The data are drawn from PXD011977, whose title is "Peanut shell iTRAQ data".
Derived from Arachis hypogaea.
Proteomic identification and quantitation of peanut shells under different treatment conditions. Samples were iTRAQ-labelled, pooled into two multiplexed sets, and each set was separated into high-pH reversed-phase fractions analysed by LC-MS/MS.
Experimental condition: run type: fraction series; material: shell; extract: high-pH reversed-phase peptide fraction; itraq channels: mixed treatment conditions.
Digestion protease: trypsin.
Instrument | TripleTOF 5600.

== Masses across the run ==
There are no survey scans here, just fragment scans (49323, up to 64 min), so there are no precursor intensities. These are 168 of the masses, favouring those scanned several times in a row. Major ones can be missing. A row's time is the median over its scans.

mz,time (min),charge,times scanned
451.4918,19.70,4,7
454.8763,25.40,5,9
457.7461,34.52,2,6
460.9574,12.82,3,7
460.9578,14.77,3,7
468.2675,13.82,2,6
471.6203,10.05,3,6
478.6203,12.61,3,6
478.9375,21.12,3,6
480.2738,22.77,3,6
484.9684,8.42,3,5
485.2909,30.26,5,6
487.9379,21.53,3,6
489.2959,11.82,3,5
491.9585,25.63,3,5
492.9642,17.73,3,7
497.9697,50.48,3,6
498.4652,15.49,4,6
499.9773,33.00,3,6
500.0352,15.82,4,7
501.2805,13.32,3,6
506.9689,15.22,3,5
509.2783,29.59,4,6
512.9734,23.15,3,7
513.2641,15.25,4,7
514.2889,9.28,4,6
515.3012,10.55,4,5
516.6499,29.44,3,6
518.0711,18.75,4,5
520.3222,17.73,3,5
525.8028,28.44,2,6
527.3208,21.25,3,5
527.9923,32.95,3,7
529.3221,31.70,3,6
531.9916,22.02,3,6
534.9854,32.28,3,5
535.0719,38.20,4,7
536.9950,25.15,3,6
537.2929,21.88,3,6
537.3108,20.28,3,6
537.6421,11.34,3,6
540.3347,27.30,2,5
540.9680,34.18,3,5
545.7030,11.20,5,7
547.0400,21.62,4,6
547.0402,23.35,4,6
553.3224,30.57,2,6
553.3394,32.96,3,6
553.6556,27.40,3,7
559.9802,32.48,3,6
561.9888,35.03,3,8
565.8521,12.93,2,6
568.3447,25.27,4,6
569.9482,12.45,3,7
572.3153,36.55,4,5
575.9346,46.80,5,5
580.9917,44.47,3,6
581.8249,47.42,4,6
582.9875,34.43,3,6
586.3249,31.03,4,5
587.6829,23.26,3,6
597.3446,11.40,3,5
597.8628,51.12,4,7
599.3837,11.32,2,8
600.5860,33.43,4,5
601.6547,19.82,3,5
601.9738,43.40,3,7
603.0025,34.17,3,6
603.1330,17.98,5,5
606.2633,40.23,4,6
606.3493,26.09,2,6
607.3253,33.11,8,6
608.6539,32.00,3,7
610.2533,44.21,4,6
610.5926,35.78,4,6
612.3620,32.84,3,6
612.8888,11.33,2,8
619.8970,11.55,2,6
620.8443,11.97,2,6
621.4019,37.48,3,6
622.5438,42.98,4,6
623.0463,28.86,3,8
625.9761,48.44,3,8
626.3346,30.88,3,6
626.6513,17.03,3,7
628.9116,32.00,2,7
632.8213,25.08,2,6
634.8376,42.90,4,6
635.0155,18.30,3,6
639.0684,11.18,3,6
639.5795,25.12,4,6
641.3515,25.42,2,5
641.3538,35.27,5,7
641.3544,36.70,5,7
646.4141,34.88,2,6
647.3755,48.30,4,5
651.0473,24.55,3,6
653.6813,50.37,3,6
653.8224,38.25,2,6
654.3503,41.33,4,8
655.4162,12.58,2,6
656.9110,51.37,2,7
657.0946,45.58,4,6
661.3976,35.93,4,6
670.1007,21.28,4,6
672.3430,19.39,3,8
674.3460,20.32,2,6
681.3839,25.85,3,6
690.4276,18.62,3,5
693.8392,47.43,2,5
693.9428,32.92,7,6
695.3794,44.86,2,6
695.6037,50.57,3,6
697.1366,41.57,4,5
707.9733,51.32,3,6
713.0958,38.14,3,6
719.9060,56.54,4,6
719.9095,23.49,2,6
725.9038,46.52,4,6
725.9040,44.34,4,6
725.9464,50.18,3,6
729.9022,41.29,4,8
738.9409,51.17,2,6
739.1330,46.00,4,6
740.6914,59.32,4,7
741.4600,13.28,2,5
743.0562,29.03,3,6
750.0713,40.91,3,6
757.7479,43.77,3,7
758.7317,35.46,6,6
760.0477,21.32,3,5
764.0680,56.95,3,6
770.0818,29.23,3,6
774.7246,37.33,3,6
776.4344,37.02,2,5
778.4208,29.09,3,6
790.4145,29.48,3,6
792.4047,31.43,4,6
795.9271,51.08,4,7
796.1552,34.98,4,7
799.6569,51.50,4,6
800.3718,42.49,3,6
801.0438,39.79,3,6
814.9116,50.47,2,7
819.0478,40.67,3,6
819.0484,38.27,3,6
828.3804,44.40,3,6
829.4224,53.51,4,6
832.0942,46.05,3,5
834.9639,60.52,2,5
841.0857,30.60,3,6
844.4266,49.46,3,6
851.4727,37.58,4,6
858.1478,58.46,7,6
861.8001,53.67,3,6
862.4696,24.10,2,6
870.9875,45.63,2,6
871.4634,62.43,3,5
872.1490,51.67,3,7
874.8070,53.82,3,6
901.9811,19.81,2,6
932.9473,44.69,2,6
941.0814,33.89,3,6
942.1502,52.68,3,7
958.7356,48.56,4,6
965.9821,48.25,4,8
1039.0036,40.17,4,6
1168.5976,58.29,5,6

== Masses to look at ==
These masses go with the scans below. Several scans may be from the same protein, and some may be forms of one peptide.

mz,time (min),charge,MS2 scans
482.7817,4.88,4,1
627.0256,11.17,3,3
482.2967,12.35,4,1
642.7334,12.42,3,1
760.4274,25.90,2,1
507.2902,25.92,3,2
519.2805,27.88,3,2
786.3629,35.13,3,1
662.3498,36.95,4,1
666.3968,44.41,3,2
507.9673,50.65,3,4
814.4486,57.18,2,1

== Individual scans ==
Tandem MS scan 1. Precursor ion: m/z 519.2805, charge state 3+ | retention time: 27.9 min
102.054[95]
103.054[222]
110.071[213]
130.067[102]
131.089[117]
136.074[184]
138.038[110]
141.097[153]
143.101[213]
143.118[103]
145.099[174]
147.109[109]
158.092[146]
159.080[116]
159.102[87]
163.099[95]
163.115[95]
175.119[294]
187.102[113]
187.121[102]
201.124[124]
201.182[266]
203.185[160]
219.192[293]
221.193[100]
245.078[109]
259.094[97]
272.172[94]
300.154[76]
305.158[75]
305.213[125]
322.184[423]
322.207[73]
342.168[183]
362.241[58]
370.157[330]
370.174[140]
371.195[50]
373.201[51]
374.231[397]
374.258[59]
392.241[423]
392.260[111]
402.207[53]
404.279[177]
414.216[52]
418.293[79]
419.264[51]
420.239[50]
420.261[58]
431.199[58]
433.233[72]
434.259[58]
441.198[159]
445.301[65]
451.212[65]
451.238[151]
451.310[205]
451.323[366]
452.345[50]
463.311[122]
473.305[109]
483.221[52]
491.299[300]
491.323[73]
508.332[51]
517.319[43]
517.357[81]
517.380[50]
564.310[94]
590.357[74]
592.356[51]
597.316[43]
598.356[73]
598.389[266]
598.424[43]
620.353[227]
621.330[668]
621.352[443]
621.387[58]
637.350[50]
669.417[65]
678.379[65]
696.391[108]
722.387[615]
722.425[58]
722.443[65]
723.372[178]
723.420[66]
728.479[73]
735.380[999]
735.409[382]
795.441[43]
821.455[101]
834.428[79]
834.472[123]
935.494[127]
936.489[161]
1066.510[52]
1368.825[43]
Leading candidate: [+304.2054]-SVEDVTGIEFR
Confidence: 0.99
Other candidates: none
Source protein: Apoptosis inhibitor 5 (Ahy_A03g011478, A0A445DQT5)
Assigned peaks:
102.054,imm E
158.092,y1-NH3
175.119,y1
300.154,int GIE
305.158,y2-NH3
305.213,tag ion
322.184,y2
392.241,b1
451.238,y3
463.311,a2
473.305,b2-H2O
491.323,b2
564.310,y4
592.356,a3
620.353,b3
621.330,y5
722.387,y6
735.380,b4
821.455,y7
935.494,b6
936.489,y8

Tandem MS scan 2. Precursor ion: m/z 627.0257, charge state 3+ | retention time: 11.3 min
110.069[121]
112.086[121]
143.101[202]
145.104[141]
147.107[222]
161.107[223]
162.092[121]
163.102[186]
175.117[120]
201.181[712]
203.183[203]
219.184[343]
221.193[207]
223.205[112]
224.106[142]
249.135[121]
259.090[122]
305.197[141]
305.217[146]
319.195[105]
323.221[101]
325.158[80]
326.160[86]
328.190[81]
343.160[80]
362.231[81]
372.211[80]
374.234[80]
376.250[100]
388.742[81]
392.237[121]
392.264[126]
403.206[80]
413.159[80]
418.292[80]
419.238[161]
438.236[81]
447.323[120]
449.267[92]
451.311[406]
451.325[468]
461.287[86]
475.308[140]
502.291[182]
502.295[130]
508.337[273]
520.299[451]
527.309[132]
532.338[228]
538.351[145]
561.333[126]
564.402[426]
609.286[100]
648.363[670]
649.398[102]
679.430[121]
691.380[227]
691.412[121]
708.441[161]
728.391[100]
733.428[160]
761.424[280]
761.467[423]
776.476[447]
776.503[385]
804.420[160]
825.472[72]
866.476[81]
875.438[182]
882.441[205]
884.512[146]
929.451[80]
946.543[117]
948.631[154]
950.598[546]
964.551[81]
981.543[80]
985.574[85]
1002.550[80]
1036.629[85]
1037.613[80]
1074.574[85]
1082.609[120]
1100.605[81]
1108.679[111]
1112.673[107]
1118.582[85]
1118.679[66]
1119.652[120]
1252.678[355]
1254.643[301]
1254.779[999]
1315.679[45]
Leading candidate: [+304.2054]-SQQLPGSTPDIK[+304.2054]
Confidence: 0.99
Other candidates: none
Source protein: Transcriptional corepressor LEUNIG (Ahy_A06g030354, A0A445CW19)
Assigned peaks:
343.160,int PGST
388.742,y4++
392.237,b1
451.325,y1
502.291,b2-H2O
520.299,b2
564.402,y2
648.363,b3
679.430,y3
776.476,y4
946.543,y6-H2O
964.551,y6
1002.550,b7
1100.605,y8-H2O
1315.679,b10

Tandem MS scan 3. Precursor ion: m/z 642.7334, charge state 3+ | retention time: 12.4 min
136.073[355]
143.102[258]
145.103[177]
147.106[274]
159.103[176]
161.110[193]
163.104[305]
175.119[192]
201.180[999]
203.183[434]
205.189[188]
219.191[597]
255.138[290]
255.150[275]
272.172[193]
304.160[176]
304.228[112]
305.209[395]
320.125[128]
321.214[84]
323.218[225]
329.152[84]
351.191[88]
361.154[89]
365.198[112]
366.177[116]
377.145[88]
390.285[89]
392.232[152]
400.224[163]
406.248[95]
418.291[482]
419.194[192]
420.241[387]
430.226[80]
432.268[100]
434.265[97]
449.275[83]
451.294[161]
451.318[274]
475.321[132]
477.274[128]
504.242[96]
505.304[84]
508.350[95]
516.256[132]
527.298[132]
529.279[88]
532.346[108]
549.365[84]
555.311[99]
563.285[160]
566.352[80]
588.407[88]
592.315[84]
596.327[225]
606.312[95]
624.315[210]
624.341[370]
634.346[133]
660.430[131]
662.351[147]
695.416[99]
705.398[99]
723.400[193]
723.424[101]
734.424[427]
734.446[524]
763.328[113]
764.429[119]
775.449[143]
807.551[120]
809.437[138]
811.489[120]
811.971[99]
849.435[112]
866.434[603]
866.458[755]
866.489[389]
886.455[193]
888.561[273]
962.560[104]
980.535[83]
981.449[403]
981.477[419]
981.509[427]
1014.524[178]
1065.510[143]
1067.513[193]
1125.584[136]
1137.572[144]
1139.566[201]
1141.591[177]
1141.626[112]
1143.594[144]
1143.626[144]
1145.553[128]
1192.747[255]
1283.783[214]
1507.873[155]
Leading candidate: [+304.2054]-IGGK[+304.2054]LDPADK[+304.2054]
Confidence: 0.90
Other candidates: none
Source protein: Heat shock cognate 70 kDa protein (Ahy_B06g081994, A0A444YMG7)
Assigned peaks:
418.291,b1
451.318,y1
475.321,b2
532.346,b3
566.352,y2
734.424,y4
962.560,y6
1192.747,b6
Likely co-fragmented peptide: [+304.2054]-DGFVYQPR, charge 2, m/z 643.34; its peaks: y1 175.119, y2 272.172, b4 723.400, y6 809.437, y7 866.458, b6 1014.524

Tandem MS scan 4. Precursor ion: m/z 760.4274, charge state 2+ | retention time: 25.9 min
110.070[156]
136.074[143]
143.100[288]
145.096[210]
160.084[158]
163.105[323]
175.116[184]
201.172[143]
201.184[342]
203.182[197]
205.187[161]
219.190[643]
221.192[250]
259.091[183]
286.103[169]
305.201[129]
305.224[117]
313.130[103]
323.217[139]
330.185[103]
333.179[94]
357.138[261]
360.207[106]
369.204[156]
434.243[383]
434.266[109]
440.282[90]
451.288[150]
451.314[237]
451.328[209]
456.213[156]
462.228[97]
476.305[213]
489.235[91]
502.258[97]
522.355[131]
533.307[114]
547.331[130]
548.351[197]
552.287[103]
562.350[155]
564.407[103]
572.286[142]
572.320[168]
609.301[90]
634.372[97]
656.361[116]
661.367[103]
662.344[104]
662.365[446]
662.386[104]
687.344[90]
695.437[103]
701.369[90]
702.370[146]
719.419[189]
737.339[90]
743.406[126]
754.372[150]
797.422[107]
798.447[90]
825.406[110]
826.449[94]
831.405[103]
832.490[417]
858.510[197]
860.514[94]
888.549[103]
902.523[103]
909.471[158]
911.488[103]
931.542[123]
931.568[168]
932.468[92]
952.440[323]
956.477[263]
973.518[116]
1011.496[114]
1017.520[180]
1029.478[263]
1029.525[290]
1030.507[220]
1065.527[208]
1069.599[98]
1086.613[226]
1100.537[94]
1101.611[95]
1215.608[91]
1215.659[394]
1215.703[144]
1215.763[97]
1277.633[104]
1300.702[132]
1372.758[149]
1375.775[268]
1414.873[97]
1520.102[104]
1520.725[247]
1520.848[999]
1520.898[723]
Leading candidate: [+304.2054]-EIDYMLK[+304.2054]
Confidence: 0.90
Other candidates: none
Source protein: Ribulose bisphosphate carboxylase small subunit, chloroplastic (RBCS, A0A445AUZ4)
Assigned peaks:
136.074,imm Y
451.314,y1
547.331,b2
564.407,y2
634.372,a3
662.365,b3
695.437,y3
858.510,y4
956.477,b5
973.518,y5
1069.599,y6-NH3
1086.613,y6

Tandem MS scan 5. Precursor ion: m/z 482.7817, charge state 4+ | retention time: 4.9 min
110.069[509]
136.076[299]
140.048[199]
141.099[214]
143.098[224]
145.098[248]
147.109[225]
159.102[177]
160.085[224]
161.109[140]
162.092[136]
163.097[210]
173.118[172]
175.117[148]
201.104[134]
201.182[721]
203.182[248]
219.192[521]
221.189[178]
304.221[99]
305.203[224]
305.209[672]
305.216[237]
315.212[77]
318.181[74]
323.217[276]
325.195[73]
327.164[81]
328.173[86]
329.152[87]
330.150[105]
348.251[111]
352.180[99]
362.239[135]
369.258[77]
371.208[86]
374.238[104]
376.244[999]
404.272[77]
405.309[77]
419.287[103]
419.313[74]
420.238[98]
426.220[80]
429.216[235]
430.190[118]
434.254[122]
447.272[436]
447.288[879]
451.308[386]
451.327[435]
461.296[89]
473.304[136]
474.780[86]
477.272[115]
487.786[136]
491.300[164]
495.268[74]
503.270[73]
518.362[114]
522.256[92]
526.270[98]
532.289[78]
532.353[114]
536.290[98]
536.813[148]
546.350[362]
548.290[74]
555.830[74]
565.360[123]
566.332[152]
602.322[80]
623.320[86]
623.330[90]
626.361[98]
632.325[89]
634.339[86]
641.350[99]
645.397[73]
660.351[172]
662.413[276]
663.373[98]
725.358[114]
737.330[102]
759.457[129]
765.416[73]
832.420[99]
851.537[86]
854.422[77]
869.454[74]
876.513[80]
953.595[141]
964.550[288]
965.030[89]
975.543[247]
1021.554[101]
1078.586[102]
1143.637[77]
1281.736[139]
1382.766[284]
Leading candidate: [+304.2054]-AAVTGN[+0.9840]RPPPPNK[+304.2054]
Confidence: 0.70
Other candidates: [+304.2054]-AAVTGNRPPPPNK[+304.2054] via the M+1 peak (confidence 0.15)
Either deamidation, or the instrument picked a heavier isotope.
Source protein: Bifunctional inhibitor/plant lipid transfer protein/seed storage helical domain-containing protein (Ahy_B07g088739, A0A444YFA6), if the peptide is right
Assigned peaks (top candidate):
305.209,tag ion
348.251,a1
376.244,b1
419.287,a2
447.288,b2
518.362,a3
536.813,b8++
546.350,b3
565.360,y2
645.397,y3-NH3
662.413,y3
759.457,y4
975.543,b7
1281.736,y9
1382.766,y10

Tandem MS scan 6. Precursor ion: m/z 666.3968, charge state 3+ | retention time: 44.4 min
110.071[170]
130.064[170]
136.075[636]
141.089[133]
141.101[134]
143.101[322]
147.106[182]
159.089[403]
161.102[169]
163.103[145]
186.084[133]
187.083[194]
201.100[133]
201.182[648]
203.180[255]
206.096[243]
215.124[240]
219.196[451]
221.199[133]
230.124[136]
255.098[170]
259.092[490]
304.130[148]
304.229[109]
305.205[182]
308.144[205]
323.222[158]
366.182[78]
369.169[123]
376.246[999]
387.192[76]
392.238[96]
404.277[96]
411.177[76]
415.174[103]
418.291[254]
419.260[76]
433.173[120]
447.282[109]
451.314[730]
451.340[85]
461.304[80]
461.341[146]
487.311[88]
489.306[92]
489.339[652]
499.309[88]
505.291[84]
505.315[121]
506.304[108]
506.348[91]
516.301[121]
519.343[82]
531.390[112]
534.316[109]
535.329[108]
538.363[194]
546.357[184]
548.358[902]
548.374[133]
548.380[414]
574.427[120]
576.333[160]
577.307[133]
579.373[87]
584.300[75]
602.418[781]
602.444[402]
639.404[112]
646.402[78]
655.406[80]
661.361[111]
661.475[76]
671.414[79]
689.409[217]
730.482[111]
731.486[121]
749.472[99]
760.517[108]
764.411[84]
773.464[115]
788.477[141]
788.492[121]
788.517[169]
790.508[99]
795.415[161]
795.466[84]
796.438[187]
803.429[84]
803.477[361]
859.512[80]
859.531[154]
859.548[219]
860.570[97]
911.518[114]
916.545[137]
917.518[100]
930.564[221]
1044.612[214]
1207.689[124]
Leading candidate: [+304.2054]-AILWAANYELPK[+304.2054]
Confidence: 0.99
Other candidates: none
Source protein: Uncharacterized protein (Ahy_A05g021782, A0A445CYB3)
Assigned peaks:
136.075,imm Y
159.089,imm W
376.246,b1
451.314,y1
461.341,a2
489.339,b2
534.316,y6++
548.374,y2
574.427,a3
602.418,b3
773.464,y4-NH3
788.492,b4
790.508,y4
859.531,b5
930.564,b6
1044.612,b7
1207.689,b8

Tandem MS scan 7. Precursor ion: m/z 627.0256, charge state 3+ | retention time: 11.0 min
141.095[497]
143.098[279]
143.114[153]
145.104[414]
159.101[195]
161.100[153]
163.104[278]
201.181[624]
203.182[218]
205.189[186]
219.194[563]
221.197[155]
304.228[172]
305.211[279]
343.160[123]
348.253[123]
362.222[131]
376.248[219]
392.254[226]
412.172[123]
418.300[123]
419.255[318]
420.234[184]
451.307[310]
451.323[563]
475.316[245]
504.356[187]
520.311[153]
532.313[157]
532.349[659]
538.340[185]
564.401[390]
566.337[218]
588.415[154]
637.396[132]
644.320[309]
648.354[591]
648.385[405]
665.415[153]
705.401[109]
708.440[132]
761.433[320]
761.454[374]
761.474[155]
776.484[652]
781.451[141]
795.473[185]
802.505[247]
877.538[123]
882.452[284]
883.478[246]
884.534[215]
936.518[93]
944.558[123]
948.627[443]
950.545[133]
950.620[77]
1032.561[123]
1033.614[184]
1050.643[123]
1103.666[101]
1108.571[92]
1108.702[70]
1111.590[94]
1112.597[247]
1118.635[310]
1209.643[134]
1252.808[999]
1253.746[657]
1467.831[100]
The same precursor as scan 2 and at about the same time. Shared peaks include that scan's b2, b3, y1, y2 and y4.
Leading candidate: [+304.2054]-SQQLPGSTPDIK[+304.2054]
Confidence: 0.98
Other candidates: none
Source protein: Transcriptional corepressor LEUNIG (Ahy_A06g030354, A0A445CW19)
Assigned peaks:
392.254,b1
451.323,y1
520.311,b2
564.401,y2
648.354,b3
761.454,b4
776.484,y4
877.538,y5
1118.635,y8

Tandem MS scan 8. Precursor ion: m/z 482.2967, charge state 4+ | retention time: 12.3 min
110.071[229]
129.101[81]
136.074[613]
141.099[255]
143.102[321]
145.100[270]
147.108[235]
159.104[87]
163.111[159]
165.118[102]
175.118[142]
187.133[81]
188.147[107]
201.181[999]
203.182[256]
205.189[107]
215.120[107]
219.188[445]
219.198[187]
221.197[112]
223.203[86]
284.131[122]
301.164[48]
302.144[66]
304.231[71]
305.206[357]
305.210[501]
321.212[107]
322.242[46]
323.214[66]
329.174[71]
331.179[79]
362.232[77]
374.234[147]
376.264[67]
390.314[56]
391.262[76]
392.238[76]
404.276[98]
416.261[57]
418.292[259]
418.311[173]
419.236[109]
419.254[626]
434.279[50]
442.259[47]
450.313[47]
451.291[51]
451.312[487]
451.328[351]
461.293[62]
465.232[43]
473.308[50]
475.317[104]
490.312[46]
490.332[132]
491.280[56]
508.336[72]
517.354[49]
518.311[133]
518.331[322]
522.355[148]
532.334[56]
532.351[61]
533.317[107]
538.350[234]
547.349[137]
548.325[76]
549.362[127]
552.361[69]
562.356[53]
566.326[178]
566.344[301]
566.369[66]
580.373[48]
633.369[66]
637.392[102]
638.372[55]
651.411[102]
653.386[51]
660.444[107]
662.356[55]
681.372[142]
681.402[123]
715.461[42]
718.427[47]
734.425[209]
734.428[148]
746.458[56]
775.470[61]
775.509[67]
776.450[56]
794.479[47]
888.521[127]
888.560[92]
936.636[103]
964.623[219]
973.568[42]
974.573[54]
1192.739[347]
Same neutral mass as scan 3, in a different charge state and at about the same time. The peaks in common include that scan's b1, b2, b3, b6, y1, y2 and y4.
Leading candidate: [+304.2054]-IGGK[+304.2054]LDPADK[+304.2054]
Confidence: 0.90
Other candidates: none
Source protein: Heat shock cognate 70 kDa protein (Ahy_B06g081994, A0A444YMG7)
Assigned peaks:
305.210,tag ion
418.292,b1
451.312,y1
475.317,b2
532.334,b3
548.325,y2-H2O
566.344,y2
734.428,y4
936.636,a4
964.623,b4
1192.739,b6

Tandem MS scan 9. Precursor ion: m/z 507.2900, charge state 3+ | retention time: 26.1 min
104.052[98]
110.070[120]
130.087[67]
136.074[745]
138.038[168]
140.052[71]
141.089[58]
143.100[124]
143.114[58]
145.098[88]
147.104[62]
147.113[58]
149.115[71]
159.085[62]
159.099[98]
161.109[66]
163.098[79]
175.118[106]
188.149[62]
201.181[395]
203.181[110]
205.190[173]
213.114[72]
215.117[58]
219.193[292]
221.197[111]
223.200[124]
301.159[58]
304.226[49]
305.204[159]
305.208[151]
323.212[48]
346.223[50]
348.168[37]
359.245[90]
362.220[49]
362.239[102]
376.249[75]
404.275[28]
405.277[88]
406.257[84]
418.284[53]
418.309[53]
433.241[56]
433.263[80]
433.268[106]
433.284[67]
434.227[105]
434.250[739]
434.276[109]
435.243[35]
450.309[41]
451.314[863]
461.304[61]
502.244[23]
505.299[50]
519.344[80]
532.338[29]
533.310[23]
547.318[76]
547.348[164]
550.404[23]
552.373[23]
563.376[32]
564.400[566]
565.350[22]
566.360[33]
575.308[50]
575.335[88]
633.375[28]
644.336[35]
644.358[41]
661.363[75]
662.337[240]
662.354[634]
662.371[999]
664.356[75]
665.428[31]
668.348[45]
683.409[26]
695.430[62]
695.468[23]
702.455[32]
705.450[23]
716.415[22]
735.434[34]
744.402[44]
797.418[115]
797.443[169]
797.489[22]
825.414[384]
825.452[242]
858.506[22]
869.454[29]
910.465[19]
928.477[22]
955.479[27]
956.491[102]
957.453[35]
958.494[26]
The same neutral mass as scan 4, at another charge and at about the same time. Recurring here: that scan's b3, y1, y2, y3 and y4.
Leading candidate: [+304.2054]-EIDYMLK[+304.2054]
Confidence: 0.98
Other candidates: none
Source protein: Ribulose bisphosphate carboxylase small subunit, chloroplastic (RBCS, A0A445AUZ4)
Assigned peaks:
104.052,imm M
136.074,imm Y
305.208,tag ion
406.257,a1
434.250,b1
451.314,y1
519.344,a2
547.348,b2
564.400,y2
644.358,b3-H2O
662.371,b3
695.430,y3
825.414,b4
858.506,y4
956.491,y5-NH3

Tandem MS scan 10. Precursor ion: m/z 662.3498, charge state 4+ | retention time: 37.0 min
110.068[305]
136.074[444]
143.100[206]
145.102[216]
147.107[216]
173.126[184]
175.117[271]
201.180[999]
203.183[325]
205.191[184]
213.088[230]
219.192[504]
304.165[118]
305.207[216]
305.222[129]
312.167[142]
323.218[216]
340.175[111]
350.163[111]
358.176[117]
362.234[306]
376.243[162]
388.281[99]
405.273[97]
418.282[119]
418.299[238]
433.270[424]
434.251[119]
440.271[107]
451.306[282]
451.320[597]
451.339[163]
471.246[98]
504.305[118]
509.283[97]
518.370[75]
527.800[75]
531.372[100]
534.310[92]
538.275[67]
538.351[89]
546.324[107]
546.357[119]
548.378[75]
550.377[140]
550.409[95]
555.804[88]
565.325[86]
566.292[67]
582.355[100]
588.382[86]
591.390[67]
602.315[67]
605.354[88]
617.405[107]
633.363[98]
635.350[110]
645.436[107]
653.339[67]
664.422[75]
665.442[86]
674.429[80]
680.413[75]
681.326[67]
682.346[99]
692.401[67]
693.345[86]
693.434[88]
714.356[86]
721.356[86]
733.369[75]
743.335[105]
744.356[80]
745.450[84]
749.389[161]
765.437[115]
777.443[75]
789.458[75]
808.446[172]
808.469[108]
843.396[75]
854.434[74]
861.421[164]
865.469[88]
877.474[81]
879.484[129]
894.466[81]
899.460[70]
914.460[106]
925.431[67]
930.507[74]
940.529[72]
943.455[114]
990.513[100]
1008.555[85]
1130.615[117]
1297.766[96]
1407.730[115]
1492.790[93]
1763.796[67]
Leading candidate: [+304.2054]-GALFDAEFALREEDNNVK[+304.2054]
Confidence: 0.99
Other candidates: none
Source protein: peptidylprolyl isomerase (Ahy_A10g046807, A0A445B0K5)
Assigned peaks:
362.234,b1
405.273,a2
433.270,b2
451.320,y1
518.370,a3
546.357,b3
550.377,y2
664.422,y3
693.434,b4
808.446,b5
877.474,b13++
879.484,b6
990.513,b7-H2O

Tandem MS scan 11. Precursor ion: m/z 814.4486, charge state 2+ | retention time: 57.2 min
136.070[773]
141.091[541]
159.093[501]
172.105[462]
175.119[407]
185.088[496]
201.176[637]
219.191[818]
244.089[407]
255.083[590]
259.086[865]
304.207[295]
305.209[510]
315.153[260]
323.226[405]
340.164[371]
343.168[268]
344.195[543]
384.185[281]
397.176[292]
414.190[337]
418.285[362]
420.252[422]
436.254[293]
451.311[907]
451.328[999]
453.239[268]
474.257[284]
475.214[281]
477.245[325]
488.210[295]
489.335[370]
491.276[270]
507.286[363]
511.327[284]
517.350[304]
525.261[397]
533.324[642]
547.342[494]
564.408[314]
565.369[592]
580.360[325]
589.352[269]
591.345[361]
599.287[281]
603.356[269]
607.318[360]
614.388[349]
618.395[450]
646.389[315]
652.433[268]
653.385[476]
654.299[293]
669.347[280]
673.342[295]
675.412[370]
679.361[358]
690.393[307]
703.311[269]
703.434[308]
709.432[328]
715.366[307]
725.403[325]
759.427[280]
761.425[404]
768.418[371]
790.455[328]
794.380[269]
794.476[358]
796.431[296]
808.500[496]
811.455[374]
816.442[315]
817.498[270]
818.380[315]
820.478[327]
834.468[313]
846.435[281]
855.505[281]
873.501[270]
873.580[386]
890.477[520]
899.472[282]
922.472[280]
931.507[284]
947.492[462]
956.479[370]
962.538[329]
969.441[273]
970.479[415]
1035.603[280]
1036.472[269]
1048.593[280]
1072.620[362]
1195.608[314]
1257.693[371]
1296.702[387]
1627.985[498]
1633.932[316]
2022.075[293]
Leading candidate: not identified

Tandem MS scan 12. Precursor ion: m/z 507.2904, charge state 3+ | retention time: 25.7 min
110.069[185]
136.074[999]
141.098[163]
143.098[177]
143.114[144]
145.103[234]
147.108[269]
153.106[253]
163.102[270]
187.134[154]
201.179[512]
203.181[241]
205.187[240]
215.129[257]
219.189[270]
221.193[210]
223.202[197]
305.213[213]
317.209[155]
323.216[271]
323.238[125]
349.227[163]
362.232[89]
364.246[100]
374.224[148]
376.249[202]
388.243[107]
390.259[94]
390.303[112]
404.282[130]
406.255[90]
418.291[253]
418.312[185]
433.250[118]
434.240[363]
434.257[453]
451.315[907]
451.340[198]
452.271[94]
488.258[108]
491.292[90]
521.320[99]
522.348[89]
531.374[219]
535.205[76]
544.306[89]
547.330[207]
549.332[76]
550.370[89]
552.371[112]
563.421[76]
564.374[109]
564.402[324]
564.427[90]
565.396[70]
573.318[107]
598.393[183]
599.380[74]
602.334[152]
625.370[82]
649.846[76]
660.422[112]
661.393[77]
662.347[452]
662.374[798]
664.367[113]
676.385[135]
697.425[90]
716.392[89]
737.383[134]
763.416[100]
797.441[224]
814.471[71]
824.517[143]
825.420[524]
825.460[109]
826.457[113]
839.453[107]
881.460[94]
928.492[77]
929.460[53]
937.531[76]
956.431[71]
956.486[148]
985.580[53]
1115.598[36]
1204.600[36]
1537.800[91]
The same precursor as scan 9 and at about the same time. The peaks in common include scan 9's b1, b3, b4, y1 and y2.
Leading candidate: [+304.2054]-EIDYMLK[+304.2054]
Confidence: 0.98
Other candidates: none
Source protein: Ribulose bisphosphate carboxylase small subunit, chloroplastic (RBCS, A0A445AUZ4)
Assigned peaks:
136.074,imm Y
305.213,tag ion
406.255,a1
434.257,b1
451.315,y1
547.330,b2
564.402,y2
662.374,b3
825.420,b4
956.486,b5

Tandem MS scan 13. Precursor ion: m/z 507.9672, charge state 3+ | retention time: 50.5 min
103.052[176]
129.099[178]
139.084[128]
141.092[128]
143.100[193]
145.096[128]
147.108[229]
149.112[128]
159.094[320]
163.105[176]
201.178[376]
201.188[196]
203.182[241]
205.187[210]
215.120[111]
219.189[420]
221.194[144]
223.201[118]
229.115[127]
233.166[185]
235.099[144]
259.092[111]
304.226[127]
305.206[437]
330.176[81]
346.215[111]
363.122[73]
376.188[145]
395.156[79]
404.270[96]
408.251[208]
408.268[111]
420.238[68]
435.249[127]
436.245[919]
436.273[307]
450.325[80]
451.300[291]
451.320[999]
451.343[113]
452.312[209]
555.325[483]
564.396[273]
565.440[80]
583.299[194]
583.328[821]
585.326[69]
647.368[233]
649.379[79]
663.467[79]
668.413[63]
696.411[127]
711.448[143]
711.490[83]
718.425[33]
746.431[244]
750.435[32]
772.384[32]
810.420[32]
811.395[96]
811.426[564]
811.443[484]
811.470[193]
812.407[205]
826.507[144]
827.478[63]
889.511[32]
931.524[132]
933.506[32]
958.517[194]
Leading candidate: [+304.2054]-MFIDFLK[+304.2054]
Confidence: 0.99
Other candidates: none
Source protein: Apoptosis inhibitor 5 (Ahy_A03g011478, A0A445DQT5)
Assigned peaks:
376.188,int FID
408.251,a1
436.245,b1
451.320,y1
555.325,a2
564.396,y2
583.328,b2
668.413,a3
696.411,b3
811.426,b4
826.507,y4
958.517,b5

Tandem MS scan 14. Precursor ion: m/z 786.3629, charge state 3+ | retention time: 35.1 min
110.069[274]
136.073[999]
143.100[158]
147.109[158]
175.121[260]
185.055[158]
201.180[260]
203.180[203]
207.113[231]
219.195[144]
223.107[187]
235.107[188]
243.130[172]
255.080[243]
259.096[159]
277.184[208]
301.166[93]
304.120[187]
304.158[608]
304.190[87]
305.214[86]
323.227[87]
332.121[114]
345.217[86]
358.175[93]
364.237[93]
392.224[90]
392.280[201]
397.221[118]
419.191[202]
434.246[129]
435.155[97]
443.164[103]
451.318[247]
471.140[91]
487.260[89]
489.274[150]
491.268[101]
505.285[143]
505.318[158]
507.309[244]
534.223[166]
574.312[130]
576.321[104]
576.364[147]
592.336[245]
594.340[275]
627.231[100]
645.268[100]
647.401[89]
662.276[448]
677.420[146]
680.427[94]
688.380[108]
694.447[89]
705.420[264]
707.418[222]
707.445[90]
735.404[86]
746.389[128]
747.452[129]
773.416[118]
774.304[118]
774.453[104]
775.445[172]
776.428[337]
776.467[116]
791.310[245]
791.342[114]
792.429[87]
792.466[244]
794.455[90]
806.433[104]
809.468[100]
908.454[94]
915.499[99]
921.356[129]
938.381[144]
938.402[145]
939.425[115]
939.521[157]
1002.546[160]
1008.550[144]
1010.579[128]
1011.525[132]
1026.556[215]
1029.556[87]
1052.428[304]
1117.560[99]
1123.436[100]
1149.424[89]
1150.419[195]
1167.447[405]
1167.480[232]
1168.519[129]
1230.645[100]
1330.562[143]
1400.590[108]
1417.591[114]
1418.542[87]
Leading candidate: no reliable match

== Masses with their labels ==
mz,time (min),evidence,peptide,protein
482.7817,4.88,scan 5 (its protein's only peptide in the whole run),[+304.2054]-AAVTGN[+0.9840]RPPPPNK[+304.2054] (uncertain),"Bifunctional inhibitor/plant lipid transfer protein/seed storage helical domain-containing protein (A0A444YFA6), if the peptide is right (rests on one peptide)"
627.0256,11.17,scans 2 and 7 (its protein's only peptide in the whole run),[+304.2054]-SQQLPGSTPDIK[+304.2054],Transcriptional corepressor LEUNIG (A0A445CW19) (rests on one peptide)
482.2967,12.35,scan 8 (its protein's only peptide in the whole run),[+304.2054]-IGGK[+304.2054]LDPADK[+304.2054],Heat shock cognate 70 kDa protein (A0A444YMG7) (rests on one peptide)
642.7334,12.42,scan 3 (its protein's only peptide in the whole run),[+304.2054]-IGGK[+304.2054]LDPADK[+304.2054],Heat shock cognate 70 kDa protein (A0A444YMG7) (rests on one peptide)
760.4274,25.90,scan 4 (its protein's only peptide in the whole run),[+304.2054]-EIDYMLK[+304.2054],RBCS (rests on one peptide)
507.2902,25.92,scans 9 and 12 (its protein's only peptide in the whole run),[+304.2054]-EIDYMLK[+304.2054],RBCS (rests on one peptide)
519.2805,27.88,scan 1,[+304.2054]-SVEDVTGIEFR,Apoptosis inhibitor 5 (A0A445DQT5)
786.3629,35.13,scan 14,no label,-
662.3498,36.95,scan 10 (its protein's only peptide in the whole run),[+304.2054]-GALFDAEFALREEDNNVK[+304.2054],peptidylprolyl isomerase (A0A445B0K5) (rests on one peptide)
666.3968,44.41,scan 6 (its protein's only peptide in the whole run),[+304.2054]-AILWAANYELPK[+304.2054],Uncharacterized protein (A0A445CYB3) (rests on one peptide)
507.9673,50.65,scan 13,[+304.2054]-MFIDFLK[+304.2054],Apoptosis inhibitor 5 (A0A445DQT5)
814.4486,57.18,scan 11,no label,-

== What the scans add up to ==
- Scans 1 and 13: 2 peptides of Apoptosis inhibitor 5 (Ahy_A03g011478, A0A445DQT5). These scans cover residues 197-214 of its 559 residues.